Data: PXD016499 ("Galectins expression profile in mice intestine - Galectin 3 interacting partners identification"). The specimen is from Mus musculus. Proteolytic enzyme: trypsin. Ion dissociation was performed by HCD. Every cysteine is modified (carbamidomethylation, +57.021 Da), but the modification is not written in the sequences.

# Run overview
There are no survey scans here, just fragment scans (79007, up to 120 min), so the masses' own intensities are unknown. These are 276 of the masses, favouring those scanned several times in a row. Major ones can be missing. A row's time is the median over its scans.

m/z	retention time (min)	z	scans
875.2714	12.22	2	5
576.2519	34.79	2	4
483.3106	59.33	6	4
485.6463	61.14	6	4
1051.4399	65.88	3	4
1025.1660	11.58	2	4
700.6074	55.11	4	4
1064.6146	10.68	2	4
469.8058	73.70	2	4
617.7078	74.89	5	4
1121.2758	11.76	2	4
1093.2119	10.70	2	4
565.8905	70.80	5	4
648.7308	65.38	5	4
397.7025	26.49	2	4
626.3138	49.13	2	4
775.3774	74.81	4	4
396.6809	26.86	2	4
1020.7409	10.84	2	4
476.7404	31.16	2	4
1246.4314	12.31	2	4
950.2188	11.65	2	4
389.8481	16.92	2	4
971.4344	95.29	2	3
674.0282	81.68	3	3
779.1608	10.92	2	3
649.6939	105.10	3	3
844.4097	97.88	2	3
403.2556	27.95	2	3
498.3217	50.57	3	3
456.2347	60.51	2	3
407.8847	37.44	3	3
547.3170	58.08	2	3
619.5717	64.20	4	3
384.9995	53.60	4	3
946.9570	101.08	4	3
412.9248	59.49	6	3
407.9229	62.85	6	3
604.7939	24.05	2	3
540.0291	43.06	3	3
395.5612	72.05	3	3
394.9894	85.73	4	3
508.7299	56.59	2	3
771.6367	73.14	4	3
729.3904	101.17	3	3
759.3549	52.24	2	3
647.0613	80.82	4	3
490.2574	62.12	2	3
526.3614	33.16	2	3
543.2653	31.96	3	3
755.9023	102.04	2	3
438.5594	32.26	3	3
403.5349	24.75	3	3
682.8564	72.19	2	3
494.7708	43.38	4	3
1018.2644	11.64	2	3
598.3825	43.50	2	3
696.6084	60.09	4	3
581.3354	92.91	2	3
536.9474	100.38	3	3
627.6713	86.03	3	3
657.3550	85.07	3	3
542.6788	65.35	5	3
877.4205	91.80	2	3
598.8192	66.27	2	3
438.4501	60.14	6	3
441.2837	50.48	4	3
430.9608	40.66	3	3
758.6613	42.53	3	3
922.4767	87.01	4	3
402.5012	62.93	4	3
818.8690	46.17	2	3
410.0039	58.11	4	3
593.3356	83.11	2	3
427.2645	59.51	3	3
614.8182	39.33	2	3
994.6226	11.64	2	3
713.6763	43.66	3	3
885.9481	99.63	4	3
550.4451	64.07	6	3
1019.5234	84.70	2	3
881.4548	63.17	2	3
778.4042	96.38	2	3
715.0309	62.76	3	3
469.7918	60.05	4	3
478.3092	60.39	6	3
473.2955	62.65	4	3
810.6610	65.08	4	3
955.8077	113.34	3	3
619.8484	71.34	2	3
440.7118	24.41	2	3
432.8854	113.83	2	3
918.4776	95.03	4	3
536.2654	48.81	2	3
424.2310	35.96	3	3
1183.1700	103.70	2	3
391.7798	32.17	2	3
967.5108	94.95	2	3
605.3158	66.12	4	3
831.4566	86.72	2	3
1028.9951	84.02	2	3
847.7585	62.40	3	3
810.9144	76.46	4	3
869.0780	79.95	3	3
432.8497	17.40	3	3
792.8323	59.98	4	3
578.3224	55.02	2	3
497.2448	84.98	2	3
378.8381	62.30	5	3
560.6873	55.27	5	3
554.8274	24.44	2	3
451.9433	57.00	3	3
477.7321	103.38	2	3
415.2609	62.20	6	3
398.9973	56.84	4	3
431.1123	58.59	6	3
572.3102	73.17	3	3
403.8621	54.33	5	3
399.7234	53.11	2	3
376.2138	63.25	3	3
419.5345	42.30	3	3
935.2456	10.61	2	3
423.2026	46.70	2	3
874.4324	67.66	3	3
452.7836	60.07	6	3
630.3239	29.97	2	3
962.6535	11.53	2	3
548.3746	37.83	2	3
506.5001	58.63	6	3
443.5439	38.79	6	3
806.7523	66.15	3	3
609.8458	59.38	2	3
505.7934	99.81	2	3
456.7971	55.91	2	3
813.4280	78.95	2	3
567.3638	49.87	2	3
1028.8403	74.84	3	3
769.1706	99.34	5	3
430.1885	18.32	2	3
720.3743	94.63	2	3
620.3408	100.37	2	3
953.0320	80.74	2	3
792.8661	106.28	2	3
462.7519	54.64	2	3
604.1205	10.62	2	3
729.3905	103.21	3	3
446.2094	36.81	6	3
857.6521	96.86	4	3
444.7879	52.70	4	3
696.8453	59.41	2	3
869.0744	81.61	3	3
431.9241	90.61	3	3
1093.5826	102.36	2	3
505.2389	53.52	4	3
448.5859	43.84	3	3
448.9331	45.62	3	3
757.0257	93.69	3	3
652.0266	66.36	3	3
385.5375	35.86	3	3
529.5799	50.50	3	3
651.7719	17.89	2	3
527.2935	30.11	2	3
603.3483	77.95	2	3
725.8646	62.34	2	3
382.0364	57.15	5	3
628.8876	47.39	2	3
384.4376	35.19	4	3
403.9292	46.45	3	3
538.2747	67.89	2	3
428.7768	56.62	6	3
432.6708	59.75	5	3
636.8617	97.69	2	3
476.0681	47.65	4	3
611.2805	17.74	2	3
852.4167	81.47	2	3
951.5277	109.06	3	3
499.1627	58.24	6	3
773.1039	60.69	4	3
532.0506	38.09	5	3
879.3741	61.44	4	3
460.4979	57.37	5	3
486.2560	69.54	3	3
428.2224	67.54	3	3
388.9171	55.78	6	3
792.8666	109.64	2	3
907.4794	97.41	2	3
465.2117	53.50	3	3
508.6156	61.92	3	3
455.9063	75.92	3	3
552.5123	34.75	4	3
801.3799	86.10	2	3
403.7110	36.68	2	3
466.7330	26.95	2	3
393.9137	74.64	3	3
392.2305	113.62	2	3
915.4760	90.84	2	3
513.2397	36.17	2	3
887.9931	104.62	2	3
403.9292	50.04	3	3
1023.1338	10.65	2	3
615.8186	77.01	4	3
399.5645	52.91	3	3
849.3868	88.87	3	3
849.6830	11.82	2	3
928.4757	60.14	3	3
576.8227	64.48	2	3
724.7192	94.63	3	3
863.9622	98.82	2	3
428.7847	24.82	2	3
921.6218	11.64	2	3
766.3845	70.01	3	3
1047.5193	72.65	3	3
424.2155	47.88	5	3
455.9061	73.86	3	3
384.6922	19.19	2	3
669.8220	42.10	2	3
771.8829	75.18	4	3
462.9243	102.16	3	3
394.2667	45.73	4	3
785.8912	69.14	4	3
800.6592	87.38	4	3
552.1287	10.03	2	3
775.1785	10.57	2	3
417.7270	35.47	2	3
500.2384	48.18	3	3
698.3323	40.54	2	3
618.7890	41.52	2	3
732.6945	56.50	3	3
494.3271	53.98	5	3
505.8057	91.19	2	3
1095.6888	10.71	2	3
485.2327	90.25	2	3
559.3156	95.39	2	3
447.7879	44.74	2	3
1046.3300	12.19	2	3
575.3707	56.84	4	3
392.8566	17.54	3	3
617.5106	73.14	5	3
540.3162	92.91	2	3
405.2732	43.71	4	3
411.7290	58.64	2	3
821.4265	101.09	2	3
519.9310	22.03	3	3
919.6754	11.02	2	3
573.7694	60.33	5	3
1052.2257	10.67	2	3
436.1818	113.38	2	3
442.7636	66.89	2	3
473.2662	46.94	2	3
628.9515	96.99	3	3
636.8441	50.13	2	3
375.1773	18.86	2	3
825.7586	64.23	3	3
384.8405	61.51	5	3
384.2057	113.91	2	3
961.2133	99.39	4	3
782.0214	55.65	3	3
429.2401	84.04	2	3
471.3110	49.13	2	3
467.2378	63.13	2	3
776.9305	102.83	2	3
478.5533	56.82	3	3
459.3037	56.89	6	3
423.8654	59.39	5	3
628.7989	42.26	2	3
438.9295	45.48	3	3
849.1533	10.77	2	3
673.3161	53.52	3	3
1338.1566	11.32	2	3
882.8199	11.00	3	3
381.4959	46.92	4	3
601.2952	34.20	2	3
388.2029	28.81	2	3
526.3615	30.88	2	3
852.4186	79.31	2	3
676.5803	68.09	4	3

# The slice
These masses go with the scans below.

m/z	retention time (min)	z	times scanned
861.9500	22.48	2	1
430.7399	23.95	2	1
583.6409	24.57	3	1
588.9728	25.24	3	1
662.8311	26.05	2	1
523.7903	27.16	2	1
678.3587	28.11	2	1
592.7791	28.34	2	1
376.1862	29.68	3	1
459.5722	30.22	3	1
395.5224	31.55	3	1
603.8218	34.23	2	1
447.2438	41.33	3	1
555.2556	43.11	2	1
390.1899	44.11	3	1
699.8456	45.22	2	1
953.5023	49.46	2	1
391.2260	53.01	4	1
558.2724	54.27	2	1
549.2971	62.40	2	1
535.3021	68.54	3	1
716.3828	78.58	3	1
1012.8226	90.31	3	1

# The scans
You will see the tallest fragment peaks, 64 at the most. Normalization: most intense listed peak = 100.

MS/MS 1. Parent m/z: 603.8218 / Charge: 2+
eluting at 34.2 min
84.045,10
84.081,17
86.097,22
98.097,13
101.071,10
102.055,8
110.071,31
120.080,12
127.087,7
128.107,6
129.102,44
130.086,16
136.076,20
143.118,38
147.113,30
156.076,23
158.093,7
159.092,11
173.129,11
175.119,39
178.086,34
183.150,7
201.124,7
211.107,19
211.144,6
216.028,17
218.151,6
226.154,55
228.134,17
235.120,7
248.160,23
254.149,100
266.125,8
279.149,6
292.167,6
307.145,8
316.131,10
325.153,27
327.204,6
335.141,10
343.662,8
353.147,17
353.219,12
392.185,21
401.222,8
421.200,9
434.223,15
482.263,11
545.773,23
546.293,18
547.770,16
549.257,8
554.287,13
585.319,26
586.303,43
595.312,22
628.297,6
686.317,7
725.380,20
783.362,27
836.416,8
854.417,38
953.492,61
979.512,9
What each peak is:
y1: 147.113
y2: 248.160
y4: 434.223
y6: 725.380
y7: 854.417
y8: 953.492
b2: 254.149
b3: 353.219
b4: 482.263
y1-H2O: 129.102
y1-NH3: 130.086
y7-H2O: 836.416
b5-NH3: 628.297
a1: 98.097
a2: 226.154
precursor-NH3²⁺: 595.312
immonium E-H2O: 84.045
immonium K-NH3: 84.081
immonium Q: 101.071
immonium E: 102.055
immonium Y: 136.076
Leading candidate: [+26.0157]-VQVEYKGETK
Estimated confidence: 80%

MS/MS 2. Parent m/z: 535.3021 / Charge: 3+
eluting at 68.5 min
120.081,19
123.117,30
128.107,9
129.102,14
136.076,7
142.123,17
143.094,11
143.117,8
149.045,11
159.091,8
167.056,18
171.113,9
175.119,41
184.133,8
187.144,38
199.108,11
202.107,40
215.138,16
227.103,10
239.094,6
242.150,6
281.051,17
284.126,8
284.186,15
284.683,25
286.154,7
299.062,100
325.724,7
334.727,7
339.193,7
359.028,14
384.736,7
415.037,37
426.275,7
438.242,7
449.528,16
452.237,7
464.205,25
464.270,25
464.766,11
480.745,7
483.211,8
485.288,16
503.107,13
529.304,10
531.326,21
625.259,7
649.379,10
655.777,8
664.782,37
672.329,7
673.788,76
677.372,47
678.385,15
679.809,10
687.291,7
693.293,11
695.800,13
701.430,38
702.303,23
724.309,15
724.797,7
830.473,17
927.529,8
What each peak is: no ion series assigned
Leading candidate: not identified

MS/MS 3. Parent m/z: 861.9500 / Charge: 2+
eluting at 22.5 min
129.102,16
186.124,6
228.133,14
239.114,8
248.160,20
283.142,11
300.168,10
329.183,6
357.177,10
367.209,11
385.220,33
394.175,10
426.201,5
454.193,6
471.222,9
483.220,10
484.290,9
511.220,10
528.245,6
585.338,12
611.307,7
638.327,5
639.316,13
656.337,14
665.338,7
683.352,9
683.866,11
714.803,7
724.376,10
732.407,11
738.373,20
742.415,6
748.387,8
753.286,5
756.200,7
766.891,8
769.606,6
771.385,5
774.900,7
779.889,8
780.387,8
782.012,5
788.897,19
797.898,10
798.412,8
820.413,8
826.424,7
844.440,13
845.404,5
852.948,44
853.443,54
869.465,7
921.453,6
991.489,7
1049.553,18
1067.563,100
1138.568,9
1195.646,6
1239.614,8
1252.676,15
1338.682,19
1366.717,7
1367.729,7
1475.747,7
What each peak is:
y2: 248.160
y3: 385.220
y4: 484.290
y5: 585.338
y6: 732.407
y7: 869.465
y9: 1067.563
y10: 1195.646
y11: 1252.676
y12: 1366.717
y12²⁺: 683.866
y13²⁺: 748.387
y15²⁺: 826.424
b3: 228.133
b4: 357.177
b5: 471.222
b6: 528.245
b7: 656.337
b10: 991.489
b11: 1138.568
b12: 1239.614
b13: 1338.682
b14: 1475.747
b14²⁺: 738.373
b15²⁺: 788.897
y1-H2O: 129.102
y3-H2O: 367.209
y9-H2O: 1049.553
b5-NH3: 454.193
b6-NH3: 511.220
b7-H2O: 638.327
b7-NH3: 639.316
b12-H2O²⁺: 611.307
b15-H2O²⁺: 779.889
b15-NH3²⁺: 780.387
a4: 329.183
precursor-H2O²⁺: 852.948
precursor-NH3²⁺: 853.443
internal-GK: 186.124
internal-TH: 239.114
internal-NGK: 300.168
internal-PTHFTV: 683.352
y12 iso1: 1367.729
Leading candidate: AGVENGKPTHFTVHTK
Estimated confidence: 99%

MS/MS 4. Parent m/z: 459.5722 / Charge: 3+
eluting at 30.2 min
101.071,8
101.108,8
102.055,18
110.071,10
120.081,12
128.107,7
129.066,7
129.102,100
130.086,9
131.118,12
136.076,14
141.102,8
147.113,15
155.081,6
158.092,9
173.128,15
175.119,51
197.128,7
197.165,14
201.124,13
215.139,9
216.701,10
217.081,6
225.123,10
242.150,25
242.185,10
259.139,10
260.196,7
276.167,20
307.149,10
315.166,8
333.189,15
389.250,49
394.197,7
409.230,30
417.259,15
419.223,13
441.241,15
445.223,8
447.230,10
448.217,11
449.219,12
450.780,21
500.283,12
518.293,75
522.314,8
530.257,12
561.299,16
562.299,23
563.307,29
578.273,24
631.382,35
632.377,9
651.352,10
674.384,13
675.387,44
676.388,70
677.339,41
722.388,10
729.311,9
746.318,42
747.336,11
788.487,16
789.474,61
What each peak is:
y1: 175.119
y2: 276.167
y3: 389.250
y4: 518.293
y5: 631.382
b3: 315.166
b5: 530.257
y1-NH3: 158.092
y2-NH3: 259.139
y4-H2O: 500.283
b6-H2O²⁺: 307.149
b7-NH3: 729.311
a1: 101.108
immonium Q: 101.071
immonium E: 102.055
Leading candidate: KGESQTDIEITR
Estimated confidence: 99%
Probably co-isolated: KLILDSAR (2+), giving b2 242.185, y3 333.189, y4 448.217, y5 561.299, y6 674.384

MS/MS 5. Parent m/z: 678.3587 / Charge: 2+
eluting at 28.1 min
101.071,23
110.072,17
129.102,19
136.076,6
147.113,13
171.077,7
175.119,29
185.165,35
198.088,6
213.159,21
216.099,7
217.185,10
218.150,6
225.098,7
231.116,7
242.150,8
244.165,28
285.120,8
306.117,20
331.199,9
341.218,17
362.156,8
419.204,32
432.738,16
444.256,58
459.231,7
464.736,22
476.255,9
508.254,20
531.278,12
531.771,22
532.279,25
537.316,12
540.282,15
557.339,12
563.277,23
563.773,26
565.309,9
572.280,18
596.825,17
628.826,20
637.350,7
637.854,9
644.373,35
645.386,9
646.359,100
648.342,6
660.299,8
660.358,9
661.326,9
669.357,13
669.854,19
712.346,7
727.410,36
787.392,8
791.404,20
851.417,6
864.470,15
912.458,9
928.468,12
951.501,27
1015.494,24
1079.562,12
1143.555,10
What each peak is:
y1: 175.119
y4: 444.256
y5: 557.339
y6: 644.373
y7: 791.404
y8: 928.468
y8²⁺: 464.736
y9: 1015.494
y9²⁺: 508.254
y10: 1143.555
y10²⁺: 572.280
y11²⁺: 628.826
b2: 213.159
b3: 341.218
b5: 565.309
b6: 712.346
b8: 912.458
y7-CH4SO: 727.410
y8-CH4SO: 864.470
y8-CH4SO²⁺: 432.738
y9-CH4SO: 951.501
y9-CH4SO²⁺: 476.255
y10-CH4SO: 1079.562
y10-CH4SO²⁺: 540.282
y10-H2O²⁺: 563.277
y10-NH3²⁺: 563.773
y11-CH4SO²⁺: 596.825
b6-CH4SO: 648.342
b10-H2O²⁺: 531.771
a2: 185.165
a5: 537.316
precursor-CH4SO²⁺: 646.359
precursor-H2O²⁺: 669.357
internal-QS-H2O: 198.088
internal-QS: 216.099
internal-SH: 225.098
internal-LQ: 242.150
immonium Q: 101.071
immonium H: 110.072
precursor-H2O²⁺ iso1: 669.854
Leading candidate: VLQSHM[+15.9949]SLPATR
Estimated confidence: 99%

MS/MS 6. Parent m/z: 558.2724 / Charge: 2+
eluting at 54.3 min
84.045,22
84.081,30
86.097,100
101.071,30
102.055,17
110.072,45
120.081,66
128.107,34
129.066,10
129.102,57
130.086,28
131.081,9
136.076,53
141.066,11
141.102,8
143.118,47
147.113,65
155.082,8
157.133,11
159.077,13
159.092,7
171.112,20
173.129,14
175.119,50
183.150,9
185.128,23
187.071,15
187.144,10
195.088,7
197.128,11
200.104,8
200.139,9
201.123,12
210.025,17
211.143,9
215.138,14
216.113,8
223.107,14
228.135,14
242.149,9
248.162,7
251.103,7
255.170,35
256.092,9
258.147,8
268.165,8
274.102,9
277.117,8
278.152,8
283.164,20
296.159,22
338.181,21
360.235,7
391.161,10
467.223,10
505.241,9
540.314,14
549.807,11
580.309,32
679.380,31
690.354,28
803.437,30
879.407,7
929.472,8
What each peak is:
y1: 175.119
y2: 338.181
y3: 467.223
y4: 580.309
y5: 679.380
y7: 929.472
b2: 187.071
b3: 274.102
b3-H2O: 256.092
a2: 159.077
immonium E-H2O: 84.045
immonium L/I: 86.097
immonium E: 102.055
immonium Y: 136.076
Leading candidate: ADSYVLEYR
Estimated confidence: 99%

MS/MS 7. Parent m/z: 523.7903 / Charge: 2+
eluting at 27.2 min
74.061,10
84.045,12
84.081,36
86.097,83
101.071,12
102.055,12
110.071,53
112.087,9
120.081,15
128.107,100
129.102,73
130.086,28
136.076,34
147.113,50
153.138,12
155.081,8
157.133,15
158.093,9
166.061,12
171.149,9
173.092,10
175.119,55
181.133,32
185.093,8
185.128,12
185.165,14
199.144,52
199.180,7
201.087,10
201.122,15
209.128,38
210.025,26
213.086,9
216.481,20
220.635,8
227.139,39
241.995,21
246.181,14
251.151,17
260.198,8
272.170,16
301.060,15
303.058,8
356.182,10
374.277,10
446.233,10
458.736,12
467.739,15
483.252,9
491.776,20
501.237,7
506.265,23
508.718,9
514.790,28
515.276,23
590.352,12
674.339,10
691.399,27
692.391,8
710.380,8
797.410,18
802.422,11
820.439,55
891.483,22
What each peak is:
y1: 147.113
y2: 246.181
y3: 374.277
y5: 590.352
y6: 691.399
y7: 820.439
y8: 891.483
b2: 227.139
b3: 356.182
y1-H2O: 129.102
y1-NH3: 130.086
b2-H2O: 209.128
a1: 128.107
a2: 199.144
precursor-H2O²⁺: 514.790
precursor-NH3²⁺: 515.276
internal-AE-CO: 173.092
internal-AE: 201.087
immonium T: 74.061
immonium E-H2O: 84.045
immonium K-NH3: 84.081
immonium L/I: 86.097
immonium E: 102.055
Leading candidate: [+42.0106]-LAETTDKVK
Estimated confidence: 85%

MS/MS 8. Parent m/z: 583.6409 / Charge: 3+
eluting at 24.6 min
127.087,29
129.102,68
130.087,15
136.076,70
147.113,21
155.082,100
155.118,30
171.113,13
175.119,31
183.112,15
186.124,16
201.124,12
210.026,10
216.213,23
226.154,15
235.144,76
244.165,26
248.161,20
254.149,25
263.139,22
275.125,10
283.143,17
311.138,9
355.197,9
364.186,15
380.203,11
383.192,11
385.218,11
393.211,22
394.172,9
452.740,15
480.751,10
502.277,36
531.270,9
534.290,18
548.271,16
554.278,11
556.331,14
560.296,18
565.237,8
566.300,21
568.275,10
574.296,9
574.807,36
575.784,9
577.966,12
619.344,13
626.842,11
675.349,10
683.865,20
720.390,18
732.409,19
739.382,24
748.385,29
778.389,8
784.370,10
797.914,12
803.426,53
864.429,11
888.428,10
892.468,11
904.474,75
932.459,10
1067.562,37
Against scan 3, this peptide measures about 26.02 Da heavier. The peaks in common include that scan's y2, y3, y6, y9, y12²⁺ and y13²⁺. Moved by the same mass: that scan's b3 to 254.149, b4 to 383.192.
What each peak is:
y1: 147.113
y2: 248.161
y3: 385.218
y6: 732.409
y9: 1067.562
y9²⁺: 534.290
y11²⁺: 626.842
y12²⁺: 683.865
y13²⁺: 748.385
y14²⁺: 797.914
b2: 155.082
b3: 254.149
b4: 383.192
y1-H2O: 129.102
y1-NH3: 130.087
y12-NH3²⁺: 675.349
y13-H2O²⁺: 739.382
a2: 127.087
a3: 226.154
a4: 355.197
precursor-NH3³⁺: 577.966
Leading candidate: [+26.0157]-AGVENGKPTHFTVHTK
Estimated confidence: 85%

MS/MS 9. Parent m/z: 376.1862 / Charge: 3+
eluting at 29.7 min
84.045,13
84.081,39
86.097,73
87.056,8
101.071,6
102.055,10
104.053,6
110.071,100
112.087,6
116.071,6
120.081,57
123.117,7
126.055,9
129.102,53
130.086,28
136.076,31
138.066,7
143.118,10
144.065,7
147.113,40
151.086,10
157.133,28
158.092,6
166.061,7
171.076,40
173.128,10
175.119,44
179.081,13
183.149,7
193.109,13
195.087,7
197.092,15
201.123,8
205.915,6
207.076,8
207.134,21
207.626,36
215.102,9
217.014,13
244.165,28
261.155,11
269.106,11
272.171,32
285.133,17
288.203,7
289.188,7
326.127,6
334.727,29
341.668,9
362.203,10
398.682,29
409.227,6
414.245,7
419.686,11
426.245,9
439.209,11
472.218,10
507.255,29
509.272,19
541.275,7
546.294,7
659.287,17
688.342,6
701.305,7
What each peak is:
y1: 147.113
y3: 289.188
y4: 426.245
y5: 541.275
y6: 688.342
b2: 269.106
b3: 326.127
b4: 439.209
b6: 701.305
b7²⁺: 419.686
y1-H2O: 129.102
y1-NH3: 130.086
y2-NH3: 201.123
immonium K-NH3: 84.081
immonium L/I: 86.097
immonium M: 104.053
immonium H: 110.071
immonium F: 120.081
Leading candidate: HMGLFDHAAK
Estimated confidence: 99%

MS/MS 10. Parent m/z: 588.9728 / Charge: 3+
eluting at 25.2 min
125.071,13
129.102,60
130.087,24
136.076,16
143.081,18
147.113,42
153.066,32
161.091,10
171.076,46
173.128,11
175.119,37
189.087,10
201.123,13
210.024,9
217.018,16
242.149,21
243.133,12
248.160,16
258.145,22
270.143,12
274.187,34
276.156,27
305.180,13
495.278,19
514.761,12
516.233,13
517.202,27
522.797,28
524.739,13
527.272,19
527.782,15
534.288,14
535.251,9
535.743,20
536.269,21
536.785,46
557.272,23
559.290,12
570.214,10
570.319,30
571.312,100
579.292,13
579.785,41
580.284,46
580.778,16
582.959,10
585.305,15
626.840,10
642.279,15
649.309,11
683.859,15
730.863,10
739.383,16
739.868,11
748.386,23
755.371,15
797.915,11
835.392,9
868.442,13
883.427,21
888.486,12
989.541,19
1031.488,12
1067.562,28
What each peak is:
y1: 147.113
y2: 248.160
y9: 1067.562
y9²⁺: 534.288
y11²⁺: 626.840
y12²⁺: 683.859
y13²⁺: 748.386
y14²⁺: 797.915
b2: 171.076
b3: 270.143
y1-H2O: 129.102
y1-NH3: 130.087
y13-H2O²⁺: 739.383
y13-NH3²⁺: 739.868
b2-H2O: 153.066
a2: 143.081
a3: 242.149
precursor-H2O³⁺: 582.959
Leading candidate: [+42.0106]-AGVENGKPTHFTVHTK
Estimated confidence: 35%

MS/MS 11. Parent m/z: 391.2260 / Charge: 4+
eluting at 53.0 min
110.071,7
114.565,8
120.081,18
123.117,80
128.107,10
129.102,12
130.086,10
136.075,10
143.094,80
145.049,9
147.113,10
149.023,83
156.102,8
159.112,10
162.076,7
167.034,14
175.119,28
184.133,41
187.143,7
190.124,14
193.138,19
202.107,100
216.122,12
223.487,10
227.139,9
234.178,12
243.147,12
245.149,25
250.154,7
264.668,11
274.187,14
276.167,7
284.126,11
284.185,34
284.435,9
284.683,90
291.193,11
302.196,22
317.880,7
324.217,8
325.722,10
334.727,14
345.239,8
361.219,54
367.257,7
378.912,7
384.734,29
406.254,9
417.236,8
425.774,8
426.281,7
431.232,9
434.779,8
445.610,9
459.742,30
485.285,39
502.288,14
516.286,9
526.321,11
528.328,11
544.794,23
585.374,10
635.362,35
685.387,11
What each peak is:
y1: 175.119
y2: 274.187
y3: 361.219
b5: 635.362
b7²⁺: 431.232
b8²⁺: 459.742
b9²⁺: 516.286
b10²⁺: 544.794
b13-H2O²⁺: 685.387
immonium H: 110.071
Leading candidate: LDRLHPEGLGLSVR
Estimated confidence: 99%

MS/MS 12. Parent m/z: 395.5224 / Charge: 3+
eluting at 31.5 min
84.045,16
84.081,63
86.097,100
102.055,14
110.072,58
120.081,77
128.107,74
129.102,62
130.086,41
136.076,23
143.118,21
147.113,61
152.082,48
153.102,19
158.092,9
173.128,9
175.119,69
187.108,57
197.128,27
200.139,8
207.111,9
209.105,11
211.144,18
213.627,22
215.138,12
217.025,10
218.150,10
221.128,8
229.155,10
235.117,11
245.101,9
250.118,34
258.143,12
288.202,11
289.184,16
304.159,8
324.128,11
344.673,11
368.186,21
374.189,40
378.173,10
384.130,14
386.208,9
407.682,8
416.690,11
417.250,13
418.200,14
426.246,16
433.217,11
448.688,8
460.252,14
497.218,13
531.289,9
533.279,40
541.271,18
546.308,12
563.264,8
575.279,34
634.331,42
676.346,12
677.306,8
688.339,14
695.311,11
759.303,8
Relative to scan 9, the neutral mass is about 58.01 Da heavier. Shared peaks include scan 9's y1, y3, y4, y5 and y6. Shifted by that mass, divided by the ion's charge: scan 9's b3 to 384.130, b4 to 497.218, b6 to 759.303, b7²⁺ to 448.688.
What each peak is:
y1: 147.113
y2: 218.150
y3: 289.184
y4: 426.246
y4²⁺: 213.627
y5: 541.271
y6: 688.339
y6²⁺: 344.673
b3: 384.130
b4: 497.218
b6: 759.303
b7²⁺: 448.688
y1-H2O: 129.102
y1-NH3: 130.086
y2-H2O: 200.139
b4-CH4SO: 433.217
b6-CH4SO: 695.311
a1: 152.082
precursor-CH4SO³⁺: 374.189
internal-DHA: 324.128
immonium K-NH3: 84.081
immonium L/I: 86.097
immonium H: 110.072
immonium F: 120.081
Leading candidate: [+42.0106]-HM[+15.9949]GLFDHAAK
Estimated confidence: 85%

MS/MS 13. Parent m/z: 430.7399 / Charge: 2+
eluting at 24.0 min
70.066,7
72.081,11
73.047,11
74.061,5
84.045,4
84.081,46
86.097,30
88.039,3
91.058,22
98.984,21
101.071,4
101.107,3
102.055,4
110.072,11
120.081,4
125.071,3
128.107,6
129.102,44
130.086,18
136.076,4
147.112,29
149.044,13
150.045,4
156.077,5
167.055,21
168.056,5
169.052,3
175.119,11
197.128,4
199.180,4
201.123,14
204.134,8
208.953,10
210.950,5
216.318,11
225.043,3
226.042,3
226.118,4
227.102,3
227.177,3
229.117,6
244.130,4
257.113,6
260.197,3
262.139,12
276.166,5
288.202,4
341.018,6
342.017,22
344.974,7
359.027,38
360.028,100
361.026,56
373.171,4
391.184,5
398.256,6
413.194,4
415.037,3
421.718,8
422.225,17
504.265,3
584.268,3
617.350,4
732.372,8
What each peak is:
y1: 147.112
y2: 262.139
y3: 391.184
y4: 504.265
y5: 617.350
y6: 732.372
b2: 244.130
y1-H2O: 129.102
y1-NH3: 130.086
y3-H2O: 373.171
b2-H2O: 226.118
b2-NH3: 227.102
a1: 101.107
precursor-NH3²⁺: 422.225
immonium E-H2O: 84.045
immonium K-NH3: 84.081
immonium L/I: 86.097
immonium D: 88.039
immonium E: 102.055
Leading candidate: KDLLEDK
Estimated confidence: 99%

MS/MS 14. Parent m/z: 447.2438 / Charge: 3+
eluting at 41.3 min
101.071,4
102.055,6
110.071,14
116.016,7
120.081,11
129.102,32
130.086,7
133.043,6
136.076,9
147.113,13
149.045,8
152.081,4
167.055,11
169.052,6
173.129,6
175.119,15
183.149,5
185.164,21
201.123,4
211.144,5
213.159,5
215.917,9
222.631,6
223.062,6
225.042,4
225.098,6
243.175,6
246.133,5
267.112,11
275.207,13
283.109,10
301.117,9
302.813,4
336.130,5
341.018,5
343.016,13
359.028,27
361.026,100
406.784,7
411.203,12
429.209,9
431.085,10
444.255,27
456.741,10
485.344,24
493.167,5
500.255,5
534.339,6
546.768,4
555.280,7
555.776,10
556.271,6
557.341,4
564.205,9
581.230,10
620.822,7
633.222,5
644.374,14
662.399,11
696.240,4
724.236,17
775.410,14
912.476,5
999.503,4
Compared with scan 5, this peptide measures about 15.99 Da lighter. Recurring here: scan 5's b2, y1, y4, y5 and y6. Shifted by that mass, divided by the ion's charge: that scan's y7 to 775.410, y8 to 912.476, y8²⁺ to 456.741, y9 to 999.503, y9²⁺ to 500.255.
What each peak is:
y1: 175.119
y4: 444.255
y4²⁺: 222.631
y5: 557.341
y6: 644.374
y7: 775.410
y8: 912.476
y8²⁺: 456.741
y9: 999.503
y9²⁺: 500.255
y11²⁺: 620.822
b2: 213.159
y10-H2O²⁺: 555.280
y10-NH3²⁺: 555.776
a2: 185.164
immonium Q: 101.071
immonium H: 110.071
Leading candidate: VLQSHMSLPATR
Estimated confidence: 99%

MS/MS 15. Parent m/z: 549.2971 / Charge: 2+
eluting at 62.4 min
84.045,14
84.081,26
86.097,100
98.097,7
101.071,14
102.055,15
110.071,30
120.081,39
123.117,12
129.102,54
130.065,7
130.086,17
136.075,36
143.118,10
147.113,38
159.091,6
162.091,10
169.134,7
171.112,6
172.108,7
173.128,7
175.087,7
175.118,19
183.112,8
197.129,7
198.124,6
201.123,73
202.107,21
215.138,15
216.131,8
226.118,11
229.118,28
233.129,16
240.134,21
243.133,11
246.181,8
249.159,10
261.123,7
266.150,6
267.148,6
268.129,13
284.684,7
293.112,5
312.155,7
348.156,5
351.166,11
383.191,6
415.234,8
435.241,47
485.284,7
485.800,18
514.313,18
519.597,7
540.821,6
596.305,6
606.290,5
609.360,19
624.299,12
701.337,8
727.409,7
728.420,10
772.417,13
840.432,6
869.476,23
What each peak is:
y1: 147.113
y2: 246.181
y5: 609.360
y6: 772.417
y7: 869.476
y7²⁺: 435.241
b2: 229.118
y1-H2O: 129.102
y1-NH3: 130.086
a2: 201.123
internal-PYS: 348.156
internal-PYSYL: 624.299
immonium E-H2O: 84.045
immonium K-NH3: 84.081
immonium L/I: 86.097
immonium E: 102.055
immonium Y: 136.075
Leading candidate: VEPYSYLVK
Estimated confidence: 99%

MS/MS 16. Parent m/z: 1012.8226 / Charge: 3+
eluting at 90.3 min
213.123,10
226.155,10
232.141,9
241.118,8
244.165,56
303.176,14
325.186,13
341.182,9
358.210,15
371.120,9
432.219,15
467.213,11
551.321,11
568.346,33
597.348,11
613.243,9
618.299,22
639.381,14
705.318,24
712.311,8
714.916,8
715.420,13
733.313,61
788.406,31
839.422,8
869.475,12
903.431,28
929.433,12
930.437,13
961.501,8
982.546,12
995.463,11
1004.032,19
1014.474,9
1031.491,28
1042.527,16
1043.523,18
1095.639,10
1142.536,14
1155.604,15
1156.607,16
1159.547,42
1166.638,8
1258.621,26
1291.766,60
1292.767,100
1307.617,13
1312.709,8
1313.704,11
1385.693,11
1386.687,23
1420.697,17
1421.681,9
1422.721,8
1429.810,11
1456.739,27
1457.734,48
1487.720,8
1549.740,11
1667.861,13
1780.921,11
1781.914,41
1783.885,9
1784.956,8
What each peak is:
y2: 232.141
y3: 303.176
y4: 432.219
y5: 618.299
y7: 788.406
y8: 903.431
y9: 1031.491
y10: 1159.547
y11: 1258.621
y12: 1386.687
y13: 1487.720
b11: 1307.617
b12: 1420.697
b13: 1549.740
y9-NH3: 1014.474
y10-NH3: 1142.536
Leading candidate: TVEDYQTLNKDIETQVQQDGLWEAGR
Estimated confidence: 99%

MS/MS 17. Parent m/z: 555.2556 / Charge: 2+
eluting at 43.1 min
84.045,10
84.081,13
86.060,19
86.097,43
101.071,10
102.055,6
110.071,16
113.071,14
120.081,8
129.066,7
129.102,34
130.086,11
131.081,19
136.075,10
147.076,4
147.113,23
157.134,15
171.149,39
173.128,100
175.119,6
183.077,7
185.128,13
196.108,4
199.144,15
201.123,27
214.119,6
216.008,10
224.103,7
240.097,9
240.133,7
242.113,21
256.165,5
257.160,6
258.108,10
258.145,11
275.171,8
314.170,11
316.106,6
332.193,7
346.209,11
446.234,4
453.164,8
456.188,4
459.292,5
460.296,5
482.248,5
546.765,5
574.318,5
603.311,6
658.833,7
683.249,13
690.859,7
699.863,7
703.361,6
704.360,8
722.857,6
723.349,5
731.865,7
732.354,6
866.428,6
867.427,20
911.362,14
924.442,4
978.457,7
What each peak is:
y2: 316.106
y3: 453.164
y5: 683.249
y7: 911.362
y7²⁺: 456.188
b2: 199.144
b3: 314.170
a2: 171.149
immonium E-H2O: 84.045
immonium L/I: 86.097
immonium E: 102.055
immonium H: 110.071
Leading candidate: VVDITEHCH
Estimated confidence: 60%

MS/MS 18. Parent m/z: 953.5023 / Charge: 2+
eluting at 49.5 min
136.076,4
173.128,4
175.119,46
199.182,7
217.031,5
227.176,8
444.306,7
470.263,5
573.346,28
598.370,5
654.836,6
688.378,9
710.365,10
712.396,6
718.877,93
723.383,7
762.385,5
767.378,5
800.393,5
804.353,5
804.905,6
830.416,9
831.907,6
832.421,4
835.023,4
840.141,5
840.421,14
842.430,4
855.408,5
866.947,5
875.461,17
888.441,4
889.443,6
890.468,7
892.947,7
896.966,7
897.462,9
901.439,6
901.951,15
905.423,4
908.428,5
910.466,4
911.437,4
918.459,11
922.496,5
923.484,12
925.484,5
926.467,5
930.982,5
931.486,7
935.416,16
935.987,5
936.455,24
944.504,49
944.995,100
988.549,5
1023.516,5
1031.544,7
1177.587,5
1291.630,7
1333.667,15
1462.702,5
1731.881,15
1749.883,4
What each peak is:
y1: 175.119
y3: 444.306
y4: 573.346
y5: 688.378
y7: 918.459
y8: 1031.544
y10²⁺: 654.836
y11²⁺: 718.877
y13²⁺: 804.905
y14²⁺: 840.421
y15²⁺: 896.966
b2: 227.176
b5: 470.263
b7: 712.396
b8: 875.461
b9: 988.549
b12: 1333.667
b13: 1462.702
b15: 1731.881
y6-NH3: 800.393
y7-NH3: 901.439
y9-NH3: 1177.587
y10-NH3: 1291.630
y11-NH3²⁺: 710.365
y12-H2O²⁺: 767.378
y14-NH3²⁺: 831.907
y15-NH3²⁺: 888.441
a2: 199.182
precursor-H2O²⁺: 944.504
precursor-NH3²⁺: 944.995
immonium Y: 136.076
y15²⁺ iso1: 897.462
Leading candidate: ILAGDKNYITEDELRR
Estimated confidence: 99%

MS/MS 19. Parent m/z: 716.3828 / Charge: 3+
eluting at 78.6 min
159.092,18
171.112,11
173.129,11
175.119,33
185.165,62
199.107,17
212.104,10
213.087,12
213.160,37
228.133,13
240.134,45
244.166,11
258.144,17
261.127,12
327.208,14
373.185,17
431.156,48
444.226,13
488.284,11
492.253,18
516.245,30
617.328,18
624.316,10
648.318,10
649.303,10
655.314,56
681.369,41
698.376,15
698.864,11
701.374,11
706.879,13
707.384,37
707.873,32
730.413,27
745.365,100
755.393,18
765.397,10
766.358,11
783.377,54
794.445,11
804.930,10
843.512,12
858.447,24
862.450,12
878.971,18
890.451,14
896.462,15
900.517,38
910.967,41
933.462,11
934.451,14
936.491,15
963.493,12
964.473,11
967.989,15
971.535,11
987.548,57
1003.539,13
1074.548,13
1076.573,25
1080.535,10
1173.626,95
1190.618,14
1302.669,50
What each peak is:
y1: 175.119
y6: 648.318
y7: 745.365
y7²⁺: 373.185
y8: 858.447
y9: 971.535
y15²⁺: 755.393
y16²⁺: 804.930
y17²⁺: 862.450
y18²⁺: 910.967
y19²⁺: 967.989
b2: 213.160
b3: 327.208
y7-CH4SO: 681.369
y18-CH4SO²⁺: 878.971
a2: 185.165
internal-SGL-H2O: 240.134
internal-SGL: 258.144
Leading candidate: VINPDVGSGLSHLLPPAM[+15.9949]SAR
Estimated confidence: 99%

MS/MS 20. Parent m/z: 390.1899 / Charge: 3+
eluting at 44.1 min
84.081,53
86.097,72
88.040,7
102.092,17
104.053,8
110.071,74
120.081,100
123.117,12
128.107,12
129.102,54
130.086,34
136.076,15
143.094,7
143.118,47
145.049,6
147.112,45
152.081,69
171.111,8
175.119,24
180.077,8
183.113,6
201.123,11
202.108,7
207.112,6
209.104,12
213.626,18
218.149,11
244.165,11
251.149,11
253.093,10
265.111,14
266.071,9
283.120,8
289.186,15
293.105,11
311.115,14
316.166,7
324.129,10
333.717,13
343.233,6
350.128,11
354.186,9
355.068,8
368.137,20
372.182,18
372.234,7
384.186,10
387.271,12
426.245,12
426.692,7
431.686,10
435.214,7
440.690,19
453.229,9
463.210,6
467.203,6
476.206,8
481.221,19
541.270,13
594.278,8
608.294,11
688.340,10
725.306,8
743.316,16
Against scan 12, the neutral mass is about 16.00 Da lighter. Shared peaks include scan 12's y1, y2, y3, y4, y4²⁺, y5 and y6. Shifted by that mass, divided by the ion's charge: that scan's b3 to 368.137, b4 to 481.221, b6 to 743.316, b7²⁺ to 440.690.
What each peak is:
y1: 147.112
y2: 218.149
y3: 289.186
y4: 426.245
y4²⁺: 213.626
y5: 541.270
y6: 688.340
b1: 180.077
b2: 311.115
b3: 368.137
b4: 481.221
b6: 743.316
b7²⁺: 440.690
b8²⁺: 476.206
y1-H2O: 129.102
y1-NH3: 130.086
y2-NH3: 201.123
b2-H2O: 293.105
b3-H2O: 350.128
b4-H2O: 463.210
b6-H2O: 725.306
b7-H2O²⁺: 431.686
b8-H2O²⁺: 467.203
a1: 152.081
a2: 283.120
a4: 453.229
precursor-H2O³⁺: 384.186
internal-GL-CO: 143.118
internal-GL: 171.111
internal-HA: 209.104
internal-DH: 253.093
internal-DHA: 324.129
immonium K-NH3: 84.081
immonium L/I: 86.097
immonium D: 88.040
immonium M: 104.053
immonium H: 110.071
immonium F: 120.081
Leading candidate: [+42.0106]-HMGLFDHAAK
Estimated confidence: 85%

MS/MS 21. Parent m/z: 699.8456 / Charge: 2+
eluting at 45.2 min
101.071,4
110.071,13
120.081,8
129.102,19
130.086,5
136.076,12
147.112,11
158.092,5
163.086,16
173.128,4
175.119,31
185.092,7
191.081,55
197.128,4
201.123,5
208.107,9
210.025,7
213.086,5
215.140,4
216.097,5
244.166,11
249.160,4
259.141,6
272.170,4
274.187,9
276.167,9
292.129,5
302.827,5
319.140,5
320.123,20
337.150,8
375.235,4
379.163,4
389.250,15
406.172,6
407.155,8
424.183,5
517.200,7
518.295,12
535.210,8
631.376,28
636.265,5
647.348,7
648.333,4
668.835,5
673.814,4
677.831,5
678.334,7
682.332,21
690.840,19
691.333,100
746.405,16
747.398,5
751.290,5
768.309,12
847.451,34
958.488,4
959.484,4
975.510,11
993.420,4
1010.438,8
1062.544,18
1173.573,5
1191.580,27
What each peak is: no ion series assigned
Leading candidate: unassigned

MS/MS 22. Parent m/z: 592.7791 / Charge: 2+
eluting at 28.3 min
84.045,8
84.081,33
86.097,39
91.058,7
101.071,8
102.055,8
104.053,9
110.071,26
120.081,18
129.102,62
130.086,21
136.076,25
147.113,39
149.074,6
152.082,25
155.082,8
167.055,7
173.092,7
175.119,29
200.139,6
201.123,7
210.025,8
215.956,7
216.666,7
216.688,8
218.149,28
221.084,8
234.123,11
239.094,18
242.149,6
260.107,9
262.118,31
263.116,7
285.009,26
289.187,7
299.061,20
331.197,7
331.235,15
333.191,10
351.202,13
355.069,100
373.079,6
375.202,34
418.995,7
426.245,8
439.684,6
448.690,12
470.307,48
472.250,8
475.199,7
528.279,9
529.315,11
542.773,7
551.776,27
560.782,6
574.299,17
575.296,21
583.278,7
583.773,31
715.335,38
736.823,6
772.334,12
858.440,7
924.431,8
Same neutral mass as scan 12, in a different charge state, but 3 min earlier. Recurring here: that scan's b7²⁺, y1, y2, y3 and y4.
What each peak is:
y1: 147.113
y2: 218.149
y3: 289.187
y4: 426.245
y8: 858.440
b7²⁺: 448.690
y1-H2O: 129.102
y1-NH3: 130.086
y2-H2O: 200.139
y2-NH3: 201.123
b2-CH4SO: 263.116
b7-H2O²⁺: 439.684
b8-H2O²⁺: 475.199
a1: 152.082
precursor-CH4SO²⁺: 560.782
precursor-H2O²⁺: 583.773
immonium K-NH3: 84.081
immonium L/I: 86.097
immonium M: 104.053
immonium H: 110.071
immonium F: 120.081
Leading candidate: [+42.0106]-HM[+15.9949]GLFDHAAK
Estimated confidence: 90%

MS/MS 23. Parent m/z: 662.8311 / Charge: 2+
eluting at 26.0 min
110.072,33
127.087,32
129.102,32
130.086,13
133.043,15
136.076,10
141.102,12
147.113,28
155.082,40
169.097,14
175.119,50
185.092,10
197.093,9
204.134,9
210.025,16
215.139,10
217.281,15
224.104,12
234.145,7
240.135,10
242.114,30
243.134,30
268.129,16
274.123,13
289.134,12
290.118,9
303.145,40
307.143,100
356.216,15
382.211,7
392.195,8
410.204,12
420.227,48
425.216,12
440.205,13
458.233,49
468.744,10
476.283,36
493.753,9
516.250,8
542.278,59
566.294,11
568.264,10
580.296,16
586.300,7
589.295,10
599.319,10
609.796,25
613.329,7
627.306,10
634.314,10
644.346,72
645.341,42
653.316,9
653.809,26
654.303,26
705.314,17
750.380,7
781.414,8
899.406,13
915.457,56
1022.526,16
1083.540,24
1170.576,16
What each peak is:
y2: 303.145
y3: 440.205
y4: 568.264
y5: 705.314
y7: 915.457
y7²⁺: 458.233
y8²⁺: 493.753
y9: 1083.540
y9²⁺: 542.278
y10: 1170.576
y11²⁺: 634.314
b2: 155.082
b3: 242.114
b5: 410.204
b10: 1022.526
b11²⁺: 580.296
b3-H2O: 224.104
b5-H2O: 392.195
a2: 127.087
a5: 382.211
internal-PLHQHH: 750.380
immonium H: 110.072
Leading candidate: GPSPAPLHQHHF
Estimated confidence: 99%

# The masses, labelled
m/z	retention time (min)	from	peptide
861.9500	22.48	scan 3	AGVENGKPTHFTVHTK
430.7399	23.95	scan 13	KDLLEDK
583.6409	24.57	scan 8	[+26.0157]-AGVENGKPTHFTVHTK
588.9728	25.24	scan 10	[+42.0106]-AGVENGKPTHFTVHTK (only a guess)
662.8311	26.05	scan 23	GPSPAPLHQHHF
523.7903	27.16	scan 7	[+42.0106]-LAETTDKVK
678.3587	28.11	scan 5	VLQSHM[+15.9949]SLPATR
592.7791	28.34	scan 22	[+42.0106]-HM[+15.9949]GLFDHAAK
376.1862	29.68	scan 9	HMGLFDHAAK
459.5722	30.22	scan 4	KGESQTDIEITR
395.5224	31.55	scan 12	[+42.0106]-HM[+15.9949]GLFDHAAK
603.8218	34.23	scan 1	[+26.0157]-VQVEYKGETK (uncertain)
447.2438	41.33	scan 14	VLQSHMSLPATR
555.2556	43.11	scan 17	VVDITEHCH (uncertain)
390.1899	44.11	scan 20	[+42.0106]-HMGLFDHAAK
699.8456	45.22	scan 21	unlabelled
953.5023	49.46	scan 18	ILAGDKNYITEDELRR
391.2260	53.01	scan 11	LDRLHPEGLGLSVR
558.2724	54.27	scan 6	ADSYVLEYR
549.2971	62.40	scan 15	VEPYSYLVK
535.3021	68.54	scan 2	unlabelled
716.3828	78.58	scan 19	VINPDVGSGLSHLLPPAM[+15.9949]SAR
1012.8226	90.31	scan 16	TVEDYQTLNKDIETQVQQDGLWEAGR